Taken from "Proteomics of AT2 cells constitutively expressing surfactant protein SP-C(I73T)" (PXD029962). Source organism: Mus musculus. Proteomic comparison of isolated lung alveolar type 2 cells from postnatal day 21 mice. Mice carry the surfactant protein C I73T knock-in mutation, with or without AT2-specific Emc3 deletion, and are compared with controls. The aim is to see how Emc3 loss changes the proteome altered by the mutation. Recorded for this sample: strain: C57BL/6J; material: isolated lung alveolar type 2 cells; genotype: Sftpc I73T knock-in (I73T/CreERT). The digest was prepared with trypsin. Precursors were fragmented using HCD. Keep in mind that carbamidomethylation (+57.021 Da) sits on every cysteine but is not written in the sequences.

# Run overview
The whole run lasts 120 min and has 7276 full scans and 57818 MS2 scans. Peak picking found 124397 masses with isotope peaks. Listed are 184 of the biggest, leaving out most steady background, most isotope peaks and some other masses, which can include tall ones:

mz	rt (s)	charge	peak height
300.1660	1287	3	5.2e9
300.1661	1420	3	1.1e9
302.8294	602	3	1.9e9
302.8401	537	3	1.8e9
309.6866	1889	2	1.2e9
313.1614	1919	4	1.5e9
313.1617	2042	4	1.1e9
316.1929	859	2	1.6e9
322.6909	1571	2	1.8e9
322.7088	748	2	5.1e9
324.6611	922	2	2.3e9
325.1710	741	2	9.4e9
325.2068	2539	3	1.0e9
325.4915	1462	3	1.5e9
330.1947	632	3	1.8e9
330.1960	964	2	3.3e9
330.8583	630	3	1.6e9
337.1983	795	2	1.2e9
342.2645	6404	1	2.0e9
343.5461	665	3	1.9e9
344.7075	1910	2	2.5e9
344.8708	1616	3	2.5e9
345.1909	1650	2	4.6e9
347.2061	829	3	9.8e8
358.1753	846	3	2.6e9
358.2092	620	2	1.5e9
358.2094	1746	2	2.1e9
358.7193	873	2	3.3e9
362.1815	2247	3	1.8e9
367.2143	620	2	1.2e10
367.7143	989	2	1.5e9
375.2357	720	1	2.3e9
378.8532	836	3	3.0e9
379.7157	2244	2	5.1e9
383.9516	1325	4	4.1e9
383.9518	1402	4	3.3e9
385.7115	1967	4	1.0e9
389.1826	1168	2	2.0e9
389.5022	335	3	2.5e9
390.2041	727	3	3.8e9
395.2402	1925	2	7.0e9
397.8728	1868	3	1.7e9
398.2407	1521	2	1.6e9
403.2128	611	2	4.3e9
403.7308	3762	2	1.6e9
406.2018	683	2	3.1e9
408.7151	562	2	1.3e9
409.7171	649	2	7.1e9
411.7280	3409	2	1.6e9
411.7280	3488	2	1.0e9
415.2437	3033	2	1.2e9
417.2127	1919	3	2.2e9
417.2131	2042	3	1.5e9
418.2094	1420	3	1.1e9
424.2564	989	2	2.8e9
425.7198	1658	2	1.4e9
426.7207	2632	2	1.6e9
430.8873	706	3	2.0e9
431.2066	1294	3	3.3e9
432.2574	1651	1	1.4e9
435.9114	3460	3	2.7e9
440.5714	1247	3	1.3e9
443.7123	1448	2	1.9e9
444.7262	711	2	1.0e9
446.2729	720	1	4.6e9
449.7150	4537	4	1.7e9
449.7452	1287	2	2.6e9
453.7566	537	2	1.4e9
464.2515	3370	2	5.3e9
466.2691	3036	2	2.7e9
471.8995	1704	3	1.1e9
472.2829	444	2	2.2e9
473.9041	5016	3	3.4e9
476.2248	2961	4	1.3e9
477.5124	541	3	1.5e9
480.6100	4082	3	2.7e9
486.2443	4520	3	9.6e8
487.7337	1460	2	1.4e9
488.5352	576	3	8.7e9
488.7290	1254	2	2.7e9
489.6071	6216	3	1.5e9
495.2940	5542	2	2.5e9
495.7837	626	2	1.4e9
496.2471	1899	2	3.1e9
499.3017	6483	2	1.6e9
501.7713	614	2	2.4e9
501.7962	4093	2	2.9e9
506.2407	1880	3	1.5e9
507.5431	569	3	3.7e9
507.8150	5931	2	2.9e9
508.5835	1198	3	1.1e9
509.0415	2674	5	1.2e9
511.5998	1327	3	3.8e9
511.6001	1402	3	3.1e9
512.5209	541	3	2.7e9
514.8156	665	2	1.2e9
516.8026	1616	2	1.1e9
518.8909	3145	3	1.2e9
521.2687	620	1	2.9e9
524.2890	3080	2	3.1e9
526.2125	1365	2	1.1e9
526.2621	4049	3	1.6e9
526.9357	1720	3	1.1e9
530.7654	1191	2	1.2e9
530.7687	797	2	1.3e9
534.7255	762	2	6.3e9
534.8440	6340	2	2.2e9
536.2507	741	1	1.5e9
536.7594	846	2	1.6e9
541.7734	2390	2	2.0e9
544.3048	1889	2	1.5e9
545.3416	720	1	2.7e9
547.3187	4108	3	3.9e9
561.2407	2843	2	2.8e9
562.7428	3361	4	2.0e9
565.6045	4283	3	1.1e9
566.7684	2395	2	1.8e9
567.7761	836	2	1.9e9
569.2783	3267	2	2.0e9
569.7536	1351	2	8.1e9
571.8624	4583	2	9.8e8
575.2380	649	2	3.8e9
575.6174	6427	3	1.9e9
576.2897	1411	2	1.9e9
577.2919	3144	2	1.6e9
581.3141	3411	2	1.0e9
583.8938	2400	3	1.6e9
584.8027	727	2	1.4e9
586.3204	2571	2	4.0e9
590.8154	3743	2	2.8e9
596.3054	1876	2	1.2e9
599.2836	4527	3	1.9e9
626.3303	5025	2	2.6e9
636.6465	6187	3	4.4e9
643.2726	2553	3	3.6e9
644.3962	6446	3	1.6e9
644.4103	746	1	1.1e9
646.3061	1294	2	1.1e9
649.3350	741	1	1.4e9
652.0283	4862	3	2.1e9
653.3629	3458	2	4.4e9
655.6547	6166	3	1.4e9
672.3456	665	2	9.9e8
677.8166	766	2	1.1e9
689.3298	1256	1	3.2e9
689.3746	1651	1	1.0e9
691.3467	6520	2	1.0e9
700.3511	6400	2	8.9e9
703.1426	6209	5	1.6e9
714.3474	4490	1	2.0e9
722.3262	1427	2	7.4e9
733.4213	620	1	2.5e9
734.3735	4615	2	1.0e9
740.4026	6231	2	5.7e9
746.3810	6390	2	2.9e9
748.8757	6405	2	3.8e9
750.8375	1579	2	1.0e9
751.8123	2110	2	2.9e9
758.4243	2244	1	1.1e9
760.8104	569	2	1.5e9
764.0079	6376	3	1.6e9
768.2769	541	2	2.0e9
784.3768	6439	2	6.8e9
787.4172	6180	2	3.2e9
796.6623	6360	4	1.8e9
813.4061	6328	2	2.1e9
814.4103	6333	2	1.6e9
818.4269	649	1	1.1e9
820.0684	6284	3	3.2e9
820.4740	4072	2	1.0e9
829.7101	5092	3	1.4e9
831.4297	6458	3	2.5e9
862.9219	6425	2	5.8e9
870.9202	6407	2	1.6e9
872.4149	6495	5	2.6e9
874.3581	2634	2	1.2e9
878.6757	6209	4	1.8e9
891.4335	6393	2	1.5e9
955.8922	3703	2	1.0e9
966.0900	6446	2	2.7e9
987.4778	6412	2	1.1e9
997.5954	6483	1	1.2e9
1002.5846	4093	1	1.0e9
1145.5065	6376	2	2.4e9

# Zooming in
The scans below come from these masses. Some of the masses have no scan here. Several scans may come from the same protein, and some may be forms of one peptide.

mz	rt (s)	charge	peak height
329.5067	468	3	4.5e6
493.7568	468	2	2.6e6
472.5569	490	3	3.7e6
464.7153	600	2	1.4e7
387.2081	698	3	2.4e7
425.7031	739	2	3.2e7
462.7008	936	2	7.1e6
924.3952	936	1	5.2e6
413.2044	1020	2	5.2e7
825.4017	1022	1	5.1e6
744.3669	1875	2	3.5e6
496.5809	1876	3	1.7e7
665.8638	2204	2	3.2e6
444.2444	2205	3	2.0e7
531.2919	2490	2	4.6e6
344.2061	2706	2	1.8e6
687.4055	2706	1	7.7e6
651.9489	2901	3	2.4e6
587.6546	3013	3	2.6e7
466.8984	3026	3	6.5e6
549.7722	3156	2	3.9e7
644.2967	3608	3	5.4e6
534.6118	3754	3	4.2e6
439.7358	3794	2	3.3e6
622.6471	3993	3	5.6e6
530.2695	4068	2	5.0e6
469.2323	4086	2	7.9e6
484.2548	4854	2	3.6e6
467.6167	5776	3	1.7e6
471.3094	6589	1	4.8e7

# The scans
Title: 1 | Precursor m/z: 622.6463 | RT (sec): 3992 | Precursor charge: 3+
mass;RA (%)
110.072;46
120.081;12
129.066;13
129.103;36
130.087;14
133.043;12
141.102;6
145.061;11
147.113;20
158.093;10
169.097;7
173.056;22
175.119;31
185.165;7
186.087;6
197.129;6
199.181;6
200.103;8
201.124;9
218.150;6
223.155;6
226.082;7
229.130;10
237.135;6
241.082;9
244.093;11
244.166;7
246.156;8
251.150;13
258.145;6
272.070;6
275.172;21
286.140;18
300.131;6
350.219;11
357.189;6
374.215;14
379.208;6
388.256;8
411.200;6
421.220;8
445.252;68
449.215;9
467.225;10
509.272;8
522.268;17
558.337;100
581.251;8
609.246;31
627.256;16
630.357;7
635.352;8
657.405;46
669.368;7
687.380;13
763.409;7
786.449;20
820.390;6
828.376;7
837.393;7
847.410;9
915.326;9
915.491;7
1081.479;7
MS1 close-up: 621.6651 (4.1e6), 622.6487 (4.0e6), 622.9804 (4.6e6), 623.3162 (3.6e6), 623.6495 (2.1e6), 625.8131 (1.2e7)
Best match: ESLHCPLNEEVIAQAR
Reliability: almost certain
Marked peaks: 110.072 imm. H, 133.043 imm. C(cam), 158.093 y1-17, 175.119 y1, 200.103 int. AQ, 201.124 int. SL, 223.155 int. LH-28, 226.082 int. NE-18, 229.130 y2-17, 244.093 int. NE, 246.156 y2, 251.150 int. LH, 357.189 y3-17, 374.215 y3, 445.252 y4, 449.215 b4-18, 467.225 b4, 558.337 y5, 609.246 b5-18, 627.256 b5, 657.405 y6, 786.449 y7, 837.393 b7, 915.491 y8

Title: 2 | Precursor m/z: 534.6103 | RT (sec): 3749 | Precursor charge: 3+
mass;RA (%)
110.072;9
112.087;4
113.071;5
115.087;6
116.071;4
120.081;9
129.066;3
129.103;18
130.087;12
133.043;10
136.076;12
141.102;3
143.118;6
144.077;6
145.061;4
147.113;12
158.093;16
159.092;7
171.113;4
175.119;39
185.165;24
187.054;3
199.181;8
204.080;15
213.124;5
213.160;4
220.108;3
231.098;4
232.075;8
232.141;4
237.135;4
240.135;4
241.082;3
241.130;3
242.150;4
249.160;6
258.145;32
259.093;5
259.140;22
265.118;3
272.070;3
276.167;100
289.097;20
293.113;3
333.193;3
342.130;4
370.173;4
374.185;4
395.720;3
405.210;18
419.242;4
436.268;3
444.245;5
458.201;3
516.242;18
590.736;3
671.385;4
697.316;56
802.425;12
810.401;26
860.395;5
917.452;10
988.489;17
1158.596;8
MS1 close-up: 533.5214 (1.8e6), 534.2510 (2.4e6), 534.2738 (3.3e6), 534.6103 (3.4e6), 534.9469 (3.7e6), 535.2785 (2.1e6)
Best match: LVCAGLADMARPAEK
Reliability: almost certain
Marked peaks: 112.087 imm. R-17, 129.103 y1-18, 130.087 y1-17, 133.043 imm. C(cam), 147.113 y1, 185.165 a2, 213.160 b2, 242.150 int. AGL, 258.145 y2-18, 289.097 int. CAG, 444.245 y4, 671.385 y6, 802.425 y7, 917.452 y8, 988.489 y9

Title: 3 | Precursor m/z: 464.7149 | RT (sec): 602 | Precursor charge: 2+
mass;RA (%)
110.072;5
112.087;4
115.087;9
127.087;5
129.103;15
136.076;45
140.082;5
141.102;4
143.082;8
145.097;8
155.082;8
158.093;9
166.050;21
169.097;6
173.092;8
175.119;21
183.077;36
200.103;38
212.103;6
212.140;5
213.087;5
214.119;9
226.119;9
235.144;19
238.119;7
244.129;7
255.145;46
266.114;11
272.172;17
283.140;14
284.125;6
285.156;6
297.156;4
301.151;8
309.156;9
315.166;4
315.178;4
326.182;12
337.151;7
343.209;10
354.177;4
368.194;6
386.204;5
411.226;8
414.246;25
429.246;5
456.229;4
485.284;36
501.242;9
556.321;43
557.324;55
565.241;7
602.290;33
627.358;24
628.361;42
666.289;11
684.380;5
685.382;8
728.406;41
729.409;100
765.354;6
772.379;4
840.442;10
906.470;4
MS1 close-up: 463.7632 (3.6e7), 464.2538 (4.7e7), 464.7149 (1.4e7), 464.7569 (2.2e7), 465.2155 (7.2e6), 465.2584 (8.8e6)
Best match: VYTGEM(+15.99)GR
Reliability: highly likely
Marked peaks: 112.087 imm. R-17, 136.076 imm. Y, 158.093 y1-17, 175.119 y1, 235.144 a2, 315.178 y3-64, 501.242 y5-64, 565.241 y5, 602.290 y6-64, 666.289 y6, 765.354 y7-64

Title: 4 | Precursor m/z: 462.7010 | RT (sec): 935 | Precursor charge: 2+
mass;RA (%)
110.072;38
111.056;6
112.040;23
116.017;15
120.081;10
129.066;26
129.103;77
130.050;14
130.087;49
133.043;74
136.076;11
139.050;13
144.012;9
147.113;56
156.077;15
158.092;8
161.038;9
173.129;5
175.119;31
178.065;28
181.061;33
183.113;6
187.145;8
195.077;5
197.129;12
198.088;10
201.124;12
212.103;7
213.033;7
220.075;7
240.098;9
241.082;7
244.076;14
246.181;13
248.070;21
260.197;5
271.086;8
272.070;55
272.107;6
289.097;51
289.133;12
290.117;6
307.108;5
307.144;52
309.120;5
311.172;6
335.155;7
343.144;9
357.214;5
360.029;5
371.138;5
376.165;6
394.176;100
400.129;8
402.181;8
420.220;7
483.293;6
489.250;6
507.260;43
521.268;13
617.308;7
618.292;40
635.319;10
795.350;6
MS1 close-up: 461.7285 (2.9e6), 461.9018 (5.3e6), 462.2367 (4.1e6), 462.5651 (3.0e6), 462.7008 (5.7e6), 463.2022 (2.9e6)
Best match: (+42.01)-SCQISCK
Reliability: almost certain
Marked peaks: 129.103 y1-18, 130.050 b1, 130.087 y1-17, 133.043 imm. C(cam), 147.113 y1, 272.070 b2-18, 289.133 y2-18, 290.117 y2-17, 307.144 y2, 376.165 y3-18, 394.176 y3, 400.129 b3-18, 402.181 int. CQI, 489.250 y4-18, 507.260 y4, 617.308 y5-18, 618.292 y5-17, 635.319 y5, 795.350 y6

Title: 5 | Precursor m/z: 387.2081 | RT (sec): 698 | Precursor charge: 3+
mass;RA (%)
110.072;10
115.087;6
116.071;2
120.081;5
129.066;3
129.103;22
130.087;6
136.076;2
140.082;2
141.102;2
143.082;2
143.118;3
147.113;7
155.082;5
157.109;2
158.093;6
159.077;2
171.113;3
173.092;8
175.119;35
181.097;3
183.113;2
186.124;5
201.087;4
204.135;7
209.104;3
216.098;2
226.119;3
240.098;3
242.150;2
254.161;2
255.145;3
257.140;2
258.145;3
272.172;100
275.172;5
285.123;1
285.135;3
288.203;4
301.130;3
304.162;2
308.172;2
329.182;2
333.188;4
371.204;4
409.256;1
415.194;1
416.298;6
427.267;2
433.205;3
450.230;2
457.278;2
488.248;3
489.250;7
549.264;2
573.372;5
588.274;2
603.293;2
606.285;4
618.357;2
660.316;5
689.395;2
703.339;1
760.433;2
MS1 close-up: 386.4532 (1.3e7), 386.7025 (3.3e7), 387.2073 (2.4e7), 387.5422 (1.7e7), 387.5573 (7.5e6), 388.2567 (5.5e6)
Best match: KSQLPGSESAR
Reliability: almost certain
Marked peaks: 157.109 y1-18, 158.093 y1-17, 175.119 y1, 333.188 y3, 457.278 b4, 549.264 y5, 588.274 y6-18, 606.285 y6, 703.339 y7

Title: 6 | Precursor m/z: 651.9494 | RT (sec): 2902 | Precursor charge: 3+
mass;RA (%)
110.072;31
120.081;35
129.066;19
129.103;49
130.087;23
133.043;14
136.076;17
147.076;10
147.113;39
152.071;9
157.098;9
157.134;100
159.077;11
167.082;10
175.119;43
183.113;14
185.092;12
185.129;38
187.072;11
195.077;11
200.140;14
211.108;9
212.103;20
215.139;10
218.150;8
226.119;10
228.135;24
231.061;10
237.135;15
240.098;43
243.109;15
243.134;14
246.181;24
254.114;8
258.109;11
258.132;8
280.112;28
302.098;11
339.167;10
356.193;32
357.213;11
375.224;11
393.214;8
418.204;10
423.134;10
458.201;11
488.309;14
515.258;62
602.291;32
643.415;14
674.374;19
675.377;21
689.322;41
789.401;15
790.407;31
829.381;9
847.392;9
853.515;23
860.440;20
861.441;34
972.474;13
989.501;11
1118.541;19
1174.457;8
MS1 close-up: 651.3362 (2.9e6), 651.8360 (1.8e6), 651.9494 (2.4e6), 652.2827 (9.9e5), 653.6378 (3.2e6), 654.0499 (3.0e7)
Best match: LNQVCFDDDGTSSPQDR
Reliability: almost certain
Marked peaks: 120.081 imm. F, 133.043 imm. C(cam), 175.119 y1, 200.140 a2, 211.108 b2-17, 228.135 b2, 258.132 y4^2, 339.167 b3-17, 356.193 b3, 418.204 y3, 423.134 int. CFD, 515.258 y4, 602.291 y5, 689.322 y6, 829.381 y8-18, 847.392 y8, 1174.457 y11-18

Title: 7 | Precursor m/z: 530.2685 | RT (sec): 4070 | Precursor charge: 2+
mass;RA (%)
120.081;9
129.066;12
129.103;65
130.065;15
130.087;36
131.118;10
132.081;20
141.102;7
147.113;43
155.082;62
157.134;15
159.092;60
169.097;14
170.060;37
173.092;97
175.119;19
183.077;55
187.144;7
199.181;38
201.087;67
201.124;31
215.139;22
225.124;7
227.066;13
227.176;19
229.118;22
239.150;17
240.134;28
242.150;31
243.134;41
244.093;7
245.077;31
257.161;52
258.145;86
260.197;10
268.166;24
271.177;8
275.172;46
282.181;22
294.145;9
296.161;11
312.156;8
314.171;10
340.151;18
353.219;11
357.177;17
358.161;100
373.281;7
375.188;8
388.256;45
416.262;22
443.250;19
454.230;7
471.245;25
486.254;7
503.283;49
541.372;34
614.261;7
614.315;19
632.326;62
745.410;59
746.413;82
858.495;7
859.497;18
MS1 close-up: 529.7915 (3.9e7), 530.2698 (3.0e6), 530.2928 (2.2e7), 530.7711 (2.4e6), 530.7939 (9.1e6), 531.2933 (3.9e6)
Best match: WCGDPALLK
Reliability: highly likely
Marked peaks: 129.103 y1-18, 130.087 y1-17, 147.113 y1, 159.092 imm. W, 260.197 y2, 373.281 y3, 541.372 y5
Apparently also in the isolation window: EAILEDLQK (2+, m/z 529.79): 201.087 b2, 275.172 y2, 314.171 b3, 388.256 y3, 503.283 y4, 632.326 y5, 745.410 y6, 858.495 y7

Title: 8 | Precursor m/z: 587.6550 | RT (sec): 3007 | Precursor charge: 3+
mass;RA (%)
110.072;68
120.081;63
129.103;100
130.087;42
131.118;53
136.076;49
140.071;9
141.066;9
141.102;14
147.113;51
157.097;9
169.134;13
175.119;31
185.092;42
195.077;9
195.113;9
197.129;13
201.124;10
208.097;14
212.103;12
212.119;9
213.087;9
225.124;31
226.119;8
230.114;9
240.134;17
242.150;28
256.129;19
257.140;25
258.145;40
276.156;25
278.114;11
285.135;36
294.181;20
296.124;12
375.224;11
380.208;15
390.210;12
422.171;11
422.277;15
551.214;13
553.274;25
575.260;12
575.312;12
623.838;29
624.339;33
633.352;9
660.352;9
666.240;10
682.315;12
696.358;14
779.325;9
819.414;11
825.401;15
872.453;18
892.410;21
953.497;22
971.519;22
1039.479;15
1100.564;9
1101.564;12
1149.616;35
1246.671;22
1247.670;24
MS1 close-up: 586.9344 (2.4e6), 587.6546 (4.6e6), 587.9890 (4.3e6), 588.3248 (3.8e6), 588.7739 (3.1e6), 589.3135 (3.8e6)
Best match: IQTTAPPVKESSFVEK
Reliability: almost certain
Marked peaks: 120.081 imm. F, 129.103 y1-18, 130.087 y1-17, 147.113 y1, 225.124 b2-17, 242.150 b2, 258.145 y2-18, 276.156 y2, 294.181 int. PPV, 375.224 y3, 422.277 int. PPVK, 575.312 y10^2, 623.838 y11^2, 624.339 y11^2 13C, 696.358 y6, 825.401 y7, 953.497 y8, 1149.616 y10, 1246.671 y11, 1247.670 y11 13C

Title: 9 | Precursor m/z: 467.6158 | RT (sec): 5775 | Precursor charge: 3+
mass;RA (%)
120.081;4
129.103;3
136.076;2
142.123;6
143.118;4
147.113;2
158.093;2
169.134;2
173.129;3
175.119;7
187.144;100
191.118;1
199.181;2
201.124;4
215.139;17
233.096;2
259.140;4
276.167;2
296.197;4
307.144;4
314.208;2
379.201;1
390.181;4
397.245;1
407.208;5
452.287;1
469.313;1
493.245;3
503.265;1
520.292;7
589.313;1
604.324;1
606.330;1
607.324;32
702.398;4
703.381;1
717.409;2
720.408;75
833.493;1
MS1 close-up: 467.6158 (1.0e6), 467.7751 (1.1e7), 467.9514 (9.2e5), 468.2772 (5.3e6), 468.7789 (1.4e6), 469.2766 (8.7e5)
Best match: KLININVLSVCK
Reliability: highly likely
Marked peaks: 129.103 y1-18, 147.113 y1, 169.134 b3-18^2, 307.144 y2, 452.287 b4-17, 469.313 b4, 493.245 y4, 606.330 y5
Apparently also in the isolation window: TILSLMTR (2+, m/z 467.77): 175.119 y1, 215.139 b2, 276.167 y2, 407.208 y3, 520.292 y4, 607.324 y5, 720.408 y6, 833.493 y7

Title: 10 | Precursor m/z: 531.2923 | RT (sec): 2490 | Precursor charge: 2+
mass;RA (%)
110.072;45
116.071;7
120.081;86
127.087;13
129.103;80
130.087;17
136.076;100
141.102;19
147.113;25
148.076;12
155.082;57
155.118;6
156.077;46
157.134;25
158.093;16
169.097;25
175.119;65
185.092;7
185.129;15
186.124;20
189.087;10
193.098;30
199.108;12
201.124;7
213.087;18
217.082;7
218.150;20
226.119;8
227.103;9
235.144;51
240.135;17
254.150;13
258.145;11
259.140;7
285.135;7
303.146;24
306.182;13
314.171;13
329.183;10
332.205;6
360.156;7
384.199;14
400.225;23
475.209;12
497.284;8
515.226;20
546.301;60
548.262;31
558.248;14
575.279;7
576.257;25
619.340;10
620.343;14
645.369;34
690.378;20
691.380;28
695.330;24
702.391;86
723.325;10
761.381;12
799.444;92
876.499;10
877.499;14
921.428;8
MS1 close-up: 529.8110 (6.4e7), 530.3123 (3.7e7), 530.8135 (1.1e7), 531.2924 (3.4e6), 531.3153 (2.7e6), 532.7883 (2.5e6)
Best match: YVPGVGNVTR
Reliability: almost certain
Marked peaks: 136.076 imm. Y, 158.093 y1-17, 175.119 y1, 235.144 a2, 254.150 int. VPG, 259.140 y2-17, 400.225 y8^2, 546.301 y5, 645.369 y6, 702.391 y7, 799.444 y8
Apparently also in the isolation window: RTGCTFPEKPDFH (3+, m/z 531.25): 156.077 y1, 303.146 y2, 475.209 b4, 515.226 y4, 576.257 b5, 723.325 b6

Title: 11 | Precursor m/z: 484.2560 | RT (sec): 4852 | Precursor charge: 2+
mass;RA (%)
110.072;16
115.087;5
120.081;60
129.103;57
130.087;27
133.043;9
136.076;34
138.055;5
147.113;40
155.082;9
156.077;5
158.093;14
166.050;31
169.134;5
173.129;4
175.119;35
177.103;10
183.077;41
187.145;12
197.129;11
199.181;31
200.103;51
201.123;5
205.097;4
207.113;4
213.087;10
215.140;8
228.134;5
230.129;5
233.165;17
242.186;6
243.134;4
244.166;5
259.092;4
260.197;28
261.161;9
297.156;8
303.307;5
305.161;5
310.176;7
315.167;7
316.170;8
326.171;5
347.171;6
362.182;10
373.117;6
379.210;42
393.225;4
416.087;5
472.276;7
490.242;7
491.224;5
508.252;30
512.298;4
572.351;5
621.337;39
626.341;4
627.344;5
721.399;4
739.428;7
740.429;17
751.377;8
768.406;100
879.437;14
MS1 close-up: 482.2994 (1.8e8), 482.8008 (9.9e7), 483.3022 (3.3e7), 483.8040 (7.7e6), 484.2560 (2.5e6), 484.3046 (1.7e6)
Best match: AQFLEGFR
Reliability: almost certain
Marked peaks: 120.081 imm. F, 158.093 y1-17, 175.119 y1, 177.103 int. GF-28, 183.077 b2-17, 200.103 b2, 205.097 int. GF, 215.140 int. LE-28, 233.165 int. FL-28, 243.134 int. LE, 261.161 int. FL, 305.161 y2-17, 347.171 b3, 362.182 y3-17, 379.210 y3, 490.242 y4-18, 491.224 y4-17, 508.252 y4, 621.337 y5, 751.377 y6-17, 768.406 y6, 879.437 y7-17

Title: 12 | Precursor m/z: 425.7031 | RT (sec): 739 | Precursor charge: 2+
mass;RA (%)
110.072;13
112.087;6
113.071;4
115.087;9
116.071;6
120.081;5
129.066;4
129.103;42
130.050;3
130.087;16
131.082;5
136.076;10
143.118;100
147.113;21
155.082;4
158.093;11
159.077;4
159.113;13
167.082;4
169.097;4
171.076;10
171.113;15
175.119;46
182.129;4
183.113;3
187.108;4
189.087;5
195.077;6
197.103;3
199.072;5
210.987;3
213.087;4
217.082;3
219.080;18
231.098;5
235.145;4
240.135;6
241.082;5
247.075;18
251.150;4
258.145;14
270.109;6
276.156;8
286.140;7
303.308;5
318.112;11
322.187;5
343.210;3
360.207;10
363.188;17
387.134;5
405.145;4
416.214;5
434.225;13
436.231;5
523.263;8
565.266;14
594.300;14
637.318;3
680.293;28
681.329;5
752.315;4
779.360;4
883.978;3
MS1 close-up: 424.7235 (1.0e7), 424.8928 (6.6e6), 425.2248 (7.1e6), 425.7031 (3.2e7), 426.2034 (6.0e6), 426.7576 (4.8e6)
Best match: AVDMASEK
Reliability: almost certain
Marked peaks: 129.103 y1-18, 130.087 y1-17, 131.082 int. AS-28, 143.118 a2, 147.113 y1, 159.077 int. AS, 171.113 b2, 189.087 int. SE-28, 199.072 int. SE-18, 217.082 int. SE, 219.080 int. DM-28, 247.075 int. DM, 258.145 a3, 276.156 y2, 286.140 b3, 318.112 int. DMA, 363.188 y3, 405.145 int. DMAS, 416.214 y4-18, 434.225 y4, 565.266 y5, 680.293 y6, 779.360 y7

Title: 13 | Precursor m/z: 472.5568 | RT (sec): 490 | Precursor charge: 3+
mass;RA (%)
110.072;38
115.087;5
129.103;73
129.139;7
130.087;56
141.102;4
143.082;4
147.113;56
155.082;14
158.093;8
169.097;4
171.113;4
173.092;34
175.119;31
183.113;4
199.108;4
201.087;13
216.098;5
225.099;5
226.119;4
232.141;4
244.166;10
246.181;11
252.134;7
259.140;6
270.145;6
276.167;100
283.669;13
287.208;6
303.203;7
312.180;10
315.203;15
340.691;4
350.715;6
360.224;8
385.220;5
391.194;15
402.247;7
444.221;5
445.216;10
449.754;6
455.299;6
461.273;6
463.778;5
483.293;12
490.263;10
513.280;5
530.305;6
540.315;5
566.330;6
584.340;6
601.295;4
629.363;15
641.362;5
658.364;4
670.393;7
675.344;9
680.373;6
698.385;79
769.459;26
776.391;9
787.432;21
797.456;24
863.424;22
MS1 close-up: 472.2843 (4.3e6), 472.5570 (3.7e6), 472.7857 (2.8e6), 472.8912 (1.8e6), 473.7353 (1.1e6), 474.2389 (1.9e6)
Best match: AENTHSTGQVDTR
Reliability: almost certain
Marked peaks: 110.072 imm. H, 158.093 y1-17, 173.092 a2, 175.119 y1, 201.087 b2, 259.140 y2-17, 276.167 y2, 391.194 y3, 490.263 y4, 601.295 y5-17, 675.344 y6, 776.391 y7, 863.424 y8

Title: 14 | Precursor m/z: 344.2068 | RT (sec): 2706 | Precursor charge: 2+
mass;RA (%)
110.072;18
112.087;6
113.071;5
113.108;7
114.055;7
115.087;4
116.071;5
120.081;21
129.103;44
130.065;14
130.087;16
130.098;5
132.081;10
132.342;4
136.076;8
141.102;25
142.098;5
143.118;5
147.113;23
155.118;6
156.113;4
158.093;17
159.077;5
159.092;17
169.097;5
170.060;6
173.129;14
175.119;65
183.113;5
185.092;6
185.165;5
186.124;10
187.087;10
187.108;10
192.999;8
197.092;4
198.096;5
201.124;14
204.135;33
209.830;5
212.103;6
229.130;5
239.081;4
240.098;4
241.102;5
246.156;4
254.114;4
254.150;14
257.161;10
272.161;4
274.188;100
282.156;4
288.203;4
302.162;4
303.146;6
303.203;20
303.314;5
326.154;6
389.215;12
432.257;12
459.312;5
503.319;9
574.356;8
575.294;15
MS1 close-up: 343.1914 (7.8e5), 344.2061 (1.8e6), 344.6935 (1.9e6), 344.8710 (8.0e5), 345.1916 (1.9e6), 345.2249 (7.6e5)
Best match: (+42.01)-AASLVGK
Reliability: almost certain
Marked peaks: 114.055 b1, 129.103 y1-18, 130.087 y1-17, 147.113 y1, 185.092 b2, 186.124 y2-18, 187.108 y2-17, 204.135 y2, 254.114 b3-18, 303.203 y3, 503.319 y5, 574.356 y6

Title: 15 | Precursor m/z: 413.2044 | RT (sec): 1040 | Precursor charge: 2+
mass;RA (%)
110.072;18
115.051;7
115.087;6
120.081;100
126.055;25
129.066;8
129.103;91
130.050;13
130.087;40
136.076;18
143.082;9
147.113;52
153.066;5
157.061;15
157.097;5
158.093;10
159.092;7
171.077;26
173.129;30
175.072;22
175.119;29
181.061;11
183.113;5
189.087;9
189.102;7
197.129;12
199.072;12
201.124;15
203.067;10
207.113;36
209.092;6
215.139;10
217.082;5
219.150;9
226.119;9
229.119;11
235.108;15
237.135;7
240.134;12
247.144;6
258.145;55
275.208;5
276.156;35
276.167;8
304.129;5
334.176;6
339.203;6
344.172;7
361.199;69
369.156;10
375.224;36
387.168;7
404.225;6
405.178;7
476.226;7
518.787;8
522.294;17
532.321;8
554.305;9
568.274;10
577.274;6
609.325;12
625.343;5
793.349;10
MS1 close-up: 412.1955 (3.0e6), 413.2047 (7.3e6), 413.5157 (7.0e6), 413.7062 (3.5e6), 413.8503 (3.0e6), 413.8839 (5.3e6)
Against scan 8, the neutral mass is about 935.55 Da lighter. Recurring here: that scan's y1, y2 and y3.
Best match: ESSFVEK
Reliability: almost certain
Marked peaks: 120.081 imm. F, 129.103 y1-18, 130.087 y1-17, 147.113 y1, 189.087 a2, 199.072 b2-18, 217.082 b2, 258.145 y2-18, 276.156 y2, 334.176 int. SFV, 375.224 y3, 522.294 y4, 609.325 y5

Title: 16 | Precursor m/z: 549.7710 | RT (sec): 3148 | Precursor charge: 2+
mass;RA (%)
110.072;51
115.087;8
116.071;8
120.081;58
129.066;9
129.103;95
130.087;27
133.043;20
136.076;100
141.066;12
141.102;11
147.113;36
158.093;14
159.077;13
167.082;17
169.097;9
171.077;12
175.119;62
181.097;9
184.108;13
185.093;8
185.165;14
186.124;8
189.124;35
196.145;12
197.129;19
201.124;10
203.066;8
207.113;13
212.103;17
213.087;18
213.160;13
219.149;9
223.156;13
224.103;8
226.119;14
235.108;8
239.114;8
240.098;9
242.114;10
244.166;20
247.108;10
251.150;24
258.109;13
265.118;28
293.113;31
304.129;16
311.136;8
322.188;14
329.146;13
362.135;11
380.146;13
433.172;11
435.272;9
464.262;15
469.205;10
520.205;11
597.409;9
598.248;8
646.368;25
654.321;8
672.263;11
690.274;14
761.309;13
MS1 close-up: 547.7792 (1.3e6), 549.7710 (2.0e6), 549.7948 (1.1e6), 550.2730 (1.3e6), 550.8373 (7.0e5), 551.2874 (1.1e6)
Best match: no confident match

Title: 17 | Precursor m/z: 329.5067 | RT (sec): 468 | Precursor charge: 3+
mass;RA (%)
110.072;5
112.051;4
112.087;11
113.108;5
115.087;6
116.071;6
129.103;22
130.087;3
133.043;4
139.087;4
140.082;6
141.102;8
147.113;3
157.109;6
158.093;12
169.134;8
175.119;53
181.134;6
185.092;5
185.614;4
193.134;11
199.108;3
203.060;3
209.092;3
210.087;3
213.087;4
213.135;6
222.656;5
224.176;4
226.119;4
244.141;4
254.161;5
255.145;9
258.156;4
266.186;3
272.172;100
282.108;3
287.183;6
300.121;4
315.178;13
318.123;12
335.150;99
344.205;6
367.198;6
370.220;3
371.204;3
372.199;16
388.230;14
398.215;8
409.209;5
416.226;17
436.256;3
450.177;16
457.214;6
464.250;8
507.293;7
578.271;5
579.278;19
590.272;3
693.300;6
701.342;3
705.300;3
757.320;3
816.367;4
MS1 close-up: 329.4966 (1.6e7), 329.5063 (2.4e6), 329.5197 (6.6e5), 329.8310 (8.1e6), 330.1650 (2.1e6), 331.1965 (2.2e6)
Best match: RTGTPSDPR
Reliability: almost certain
Marked peaks: 112.087 imm. R-17, 157.109 y1-18, 158.093 b3^2, 175.119 y1, 254.161 y2-18, 255.145 y2-17, 258.156 b2, 272.172 y2, 282.108 int. PSD-18, 287.183 a3, 300.121 int. PSD, 315.178 b3, 388.230 a4, 398.215 b4-18, 416.226 b4

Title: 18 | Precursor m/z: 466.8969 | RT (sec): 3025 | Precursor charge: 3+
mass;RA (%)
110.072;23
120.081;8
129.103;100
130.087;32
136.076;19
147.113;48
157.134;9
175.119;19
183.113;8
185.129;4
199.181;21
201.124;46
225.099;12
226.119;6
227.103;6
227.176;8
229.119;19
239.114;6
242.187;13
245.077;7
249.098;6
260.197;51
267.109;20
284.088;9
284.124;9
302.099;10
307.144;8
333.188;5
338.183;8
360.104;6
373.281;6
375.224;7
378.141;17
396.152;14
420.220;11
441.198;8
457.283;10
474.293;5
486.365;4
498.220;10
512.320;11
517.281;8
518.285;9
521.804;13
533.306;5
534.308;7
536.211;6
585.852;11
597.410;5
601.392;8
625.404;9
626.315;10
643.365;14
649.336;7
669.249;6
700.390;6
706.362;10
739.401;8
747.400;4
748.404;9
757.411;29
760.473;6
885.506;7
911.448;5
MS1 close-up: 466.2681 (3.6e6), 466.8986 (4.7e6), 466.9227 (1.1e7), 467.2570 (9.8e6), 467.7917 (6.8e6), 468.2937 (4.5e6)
Best match: HEEASDEDLILK
Reliability: almost certain
Marked peaks: 110.072 imm. H, 129.103 y1-18, 130.087 y1-17, 147.113 y1, 239.114 a2, 242.187 y2-18, 249.098 b2-18, 260.197 y2, 267.109 b2, 360.104 int. DED, 373.281 y3, 378.141 b3-18, 396.152 b3, 486.365 y4, 536.211 b5-18, 601.392 y5, 669.249 b6

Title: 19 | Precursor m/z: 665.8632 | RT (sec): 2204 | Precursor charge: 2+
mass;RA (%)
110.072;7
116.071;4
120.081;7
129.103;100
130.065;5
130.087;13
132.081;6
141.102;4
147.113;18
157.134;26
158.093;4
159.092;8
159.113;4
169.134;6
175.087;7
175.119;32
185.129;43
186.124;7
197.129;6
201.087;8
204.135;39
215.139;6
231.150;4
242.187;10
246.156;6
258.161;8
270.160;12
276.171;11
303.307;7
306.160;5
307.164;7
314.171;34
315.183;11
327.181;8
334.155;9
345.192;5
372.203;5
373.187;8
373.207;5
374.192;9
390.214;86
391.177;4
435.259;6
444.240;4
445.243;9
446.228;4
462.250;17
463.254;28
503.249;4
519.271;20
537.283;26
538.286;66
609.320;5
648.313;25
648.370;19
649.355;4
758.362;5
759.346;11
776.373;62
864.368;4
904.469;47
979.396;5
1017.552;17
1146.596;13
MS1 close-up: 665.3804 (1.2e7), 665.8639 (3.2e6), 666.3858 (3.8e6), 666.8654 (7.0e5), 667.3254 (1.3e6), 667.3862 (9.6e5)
Best match: LAELKQECLAR
Reliability: almost certain
Marked peaks: 157.134 a2, 158.093 y1-17, 175.119 y1, 185.129 b2, 246.156 y2, 314.171 b3, 519.271 y4, 609.320 y10^2, 648.313 y5, 758.362 y6-18, 759.346 y6-17, 776.373 y6, 904.469 y7, 1017.552 y8, 1146.596 y9

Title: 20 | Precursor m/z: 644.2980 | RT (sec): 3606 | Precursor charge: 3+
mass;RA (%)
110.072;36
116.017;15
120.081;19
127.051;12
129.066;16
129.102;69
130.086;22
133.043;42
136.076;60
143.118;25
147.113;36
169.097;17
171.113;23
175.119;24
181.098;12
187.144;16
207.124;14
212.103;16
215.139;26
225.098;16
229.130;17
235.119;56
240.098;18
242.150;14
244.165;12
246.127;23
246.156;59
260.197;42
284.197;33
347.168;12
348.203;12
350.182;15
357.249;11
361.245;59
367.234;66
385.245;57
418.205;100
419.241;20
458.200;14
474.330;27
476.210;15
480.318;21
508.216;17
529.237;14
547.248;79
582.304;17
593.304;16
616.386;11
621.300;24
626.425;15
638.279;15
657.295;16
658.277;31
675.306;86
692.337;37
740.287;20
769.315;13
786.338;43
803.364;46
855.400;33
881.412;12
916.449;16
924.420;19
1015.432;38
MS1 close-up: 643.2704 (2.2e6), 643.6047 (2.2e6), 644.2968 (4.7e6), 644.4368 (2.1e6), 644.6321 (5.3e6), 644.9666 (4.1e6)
Best match: GSEPHLAYCLQQEGDRA
Reliability: almost certain
Marked peaks: 110.072 imm. H, 127.051 b2-18, 133.043 imm. C(cam), 136.076 imm. Y, 181.098 y3^2, 207.124 int. PH-28, 229.130 y2-17, 235.119 int. PH, 242.150 int. LQ, 246.156 y2, 348.203 int. PHL, 418.205 y4, 419.241 int. PHLA, 458.200 int. EGDR, 508.216 b5, 529.237 y5-18, 547.248 y5, 582.304 int. PHLAY, 593.304 a6, 621.300 b6, 657.295 y6-18, 658.277 y6-17, 675.306 y6, 692.337 b7, 786.338 y7-17, 803.364 y7, 855.400 b8, 916.449 y8, 1015.432 b9

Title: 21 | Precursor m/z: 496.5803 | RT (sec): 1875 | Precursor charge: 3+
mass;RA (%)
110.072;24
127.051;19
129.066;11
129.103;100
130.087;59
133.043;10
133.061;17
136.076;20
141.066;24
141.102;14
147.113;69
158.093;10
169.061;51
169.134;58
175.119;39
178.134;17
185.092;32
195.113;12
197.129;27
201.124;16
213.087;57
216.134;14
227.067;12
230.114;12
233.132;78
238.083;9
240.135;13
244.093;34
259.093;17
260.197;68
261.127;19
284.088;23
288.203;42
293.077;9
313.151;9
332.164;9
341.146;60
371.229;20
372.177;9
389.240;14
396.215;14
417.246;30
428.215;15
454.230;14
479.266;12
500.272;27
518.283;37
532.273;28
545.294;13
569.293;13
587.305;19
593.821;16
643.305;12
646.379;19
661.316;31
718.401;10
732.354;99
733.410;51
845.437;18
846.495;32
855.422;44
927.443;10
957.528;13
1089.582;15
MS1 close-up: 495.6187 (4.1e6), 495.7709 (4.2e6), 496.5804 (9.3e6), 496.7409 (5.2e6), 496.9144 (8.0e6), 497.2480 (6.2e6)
Best match: EGDPDQLSKEELK
Reliability: almost certain
Marked peaks: 129.103 y1-18, 130.087 y1-17, 147.113 y1, 169.061 b2-18, 260.197 y2, 284.088 b3-18, 341.146 int. PDQ, 371.229 y3-18, 372.177 int. EEL, 389.240 y3, 396.215 y10^3, 454.230 int. PDQL, 479.266 y8-17^2, 500.272 y4-18, 518.283 y4, 545.294 y9^2, 593.821 y10^2, 646.379 y5, 733.410 y6, 846.495 y7, 957.528 y8-17, 1089.582 y9

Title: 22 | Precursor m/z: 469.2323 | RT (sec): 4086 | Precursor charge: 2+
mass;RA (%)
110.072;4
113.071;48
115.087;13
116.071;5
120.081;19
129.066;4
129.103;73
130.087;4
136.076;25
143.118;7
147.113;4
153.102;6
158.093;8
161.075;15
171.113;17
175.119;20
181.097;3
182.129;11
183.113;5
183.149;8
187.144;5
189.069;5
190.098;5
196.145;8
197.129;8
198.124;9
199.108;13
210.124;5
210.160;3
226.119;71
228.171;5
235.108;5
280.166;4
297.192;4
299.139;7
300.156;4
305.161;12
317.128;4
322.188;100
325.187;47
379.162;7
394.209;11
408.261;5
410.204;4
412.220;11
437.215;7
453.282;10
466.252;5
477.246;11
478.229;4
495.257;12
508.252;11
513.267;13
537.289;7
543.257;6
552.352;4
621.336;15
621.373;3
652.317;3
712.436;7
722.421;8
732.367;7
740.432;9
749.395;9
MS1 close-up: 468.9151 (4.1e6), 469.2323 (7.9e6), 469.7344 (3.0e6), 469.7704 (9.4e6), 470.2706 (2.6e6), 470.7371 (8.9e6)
Best match: GMQLADFR
Reliability: almost certain
Marked peaks: 120.081 imm. F, 158.093 y1-17, 161.075 a2, 175.119 y1, 189.069 b2, 300.156 int. LAD, 305.161 y2-17, 317.128 b3, 322.188 y2, 437.215 y3, 508.252 y4, 621.336 y5, 732.367 y6-17, 749.395 y6

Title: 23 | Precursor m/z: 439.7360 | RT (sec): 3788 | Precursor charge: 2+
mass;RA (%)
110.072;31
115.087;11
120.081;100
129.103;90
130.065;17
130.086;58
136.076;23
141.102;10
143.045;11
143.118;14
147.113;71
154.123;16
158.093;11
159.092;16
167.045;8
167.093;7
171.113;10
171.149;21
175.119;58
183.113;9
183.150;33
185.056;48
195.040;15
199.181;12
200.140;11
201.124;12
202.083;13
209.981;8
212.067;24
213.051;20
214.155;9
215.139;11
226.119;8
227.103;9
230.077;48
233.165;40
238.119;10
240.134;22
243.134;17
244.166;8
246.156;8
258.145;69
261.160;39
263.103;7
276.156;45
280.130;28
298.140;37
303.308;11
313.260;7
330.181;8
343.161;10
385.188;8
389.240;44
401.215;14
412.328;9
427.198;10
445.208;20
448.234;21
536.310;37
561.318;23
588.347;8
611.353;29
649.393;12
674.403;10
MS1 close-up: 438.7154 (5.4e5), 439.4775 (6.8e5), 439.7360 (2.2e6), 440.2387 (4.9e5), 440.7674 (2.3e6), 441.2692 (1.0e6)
Best match: DNLFLEK
Reliability: almost certain
Marked peaks: 120.081 imm. F, 129.103 y1-18, 130.086 y1-17, 147.113 y1, 202.083 a2, 212.067 b2-18, 213.051 b2-17, 230.077 b2, 258.145 y2-18, 276.156 y2, 343.161 b3, 389.240 y3, 536.310 y4, 649.393 y5

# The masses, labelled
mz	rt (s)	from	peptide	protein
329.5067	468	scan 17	RTGTPSDPR	Ctnnd1
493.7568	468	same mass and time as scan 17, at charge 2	RTGTPSDPR	Ctnnd1
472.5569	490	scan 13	AENTHSTGQVDTR	Ankhd1
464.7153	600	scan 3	VYTGEM(+15.99)GR	Por
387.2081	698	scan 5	KSQLPGSESAR	Hdgfl2
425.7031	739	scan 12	AVDMASEK	Sarnp
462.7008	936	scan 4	(+42.01)-SCQISCK	KRT2 of Homo sapiens (or a close relative), a contaminant
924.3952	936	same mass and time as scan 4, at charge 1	(+42.01)-SCQISCK	KRT2 of Homo sapiens (or a close relative), a contaminant
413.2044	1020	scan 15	ESSFVEK	Por
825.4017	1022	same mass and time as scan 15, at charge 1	ESSFVEK	Por
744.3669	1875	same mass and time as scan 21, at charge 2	EGDPDQLSKEELK	S100g
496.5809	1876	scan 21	EGDPDQLSKEELK	S100g
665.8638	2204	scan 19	LAELKQECLAR	Sarnp
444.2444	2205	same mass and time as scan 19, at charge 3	LAELKQECLAR	Sarnp
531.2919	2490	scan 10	YVPGVGNVTR	Ubr1
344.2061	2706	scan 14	(+42.01)-AASLVGK	Itpa
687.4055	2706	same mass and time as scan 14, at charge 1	(+42.01)-AASLVGK	Itpa
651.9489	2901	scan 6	LNQVCFDDDGTSSPQDR	Nup93
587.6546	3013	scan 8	IQTTAPPVKESSFVEK	Por
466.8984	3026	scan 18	HEEASDEDLILK	Ccdc170
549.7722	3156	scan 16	unknown	-
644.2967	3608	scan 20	GSEPHLAYCLQQEGDRA	Smpd2
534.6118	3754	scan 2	LVCAGLADMARPAEK	Mpc2
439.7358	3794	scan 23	DNLFLEK	Ccdc170
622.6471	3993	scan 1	ESLHCPLNEEVIAQAR	Ubr1
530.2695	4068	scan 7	WCGDPALLK	Ubr1
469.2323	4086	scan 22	GMQLADFR	Ccdc170
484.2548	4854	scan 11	AQFLEGFR	Ubr1
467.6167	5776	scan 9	KLININVLSVCK	Hsd17b12
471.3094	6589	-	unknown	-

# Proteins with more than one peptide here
- Scans 1, 7, 10 and 11: 4 peptides of E3 ubiquitin-protein ligase UBR1 (Ubr1, O70481). These scans cover residues 176-191, 496-503, 755-764 and 1576-1584 of its 1757 residues.
- Scans 3, 8 and 15: 3 peptides of NADPH--cytochrome P450 reductase (Por, P37040). These scans cover residues 57-72 and 258-265 of its 678 residues.
- Scans 12 and 19: 2 peptides of SAP domain-containing ribonucleoprotein (Sarnp, Q9D1J3). These scans cover residues 13-23 and 81-88 of its 210 residues.
- Scans 18, 22 and 23: 3 peptides of Coiled-coil domain containing 170 (Ccdc170, D3YXL0). These scans cover residues 188-199, 426-432 and 650-657 of its 722 residues.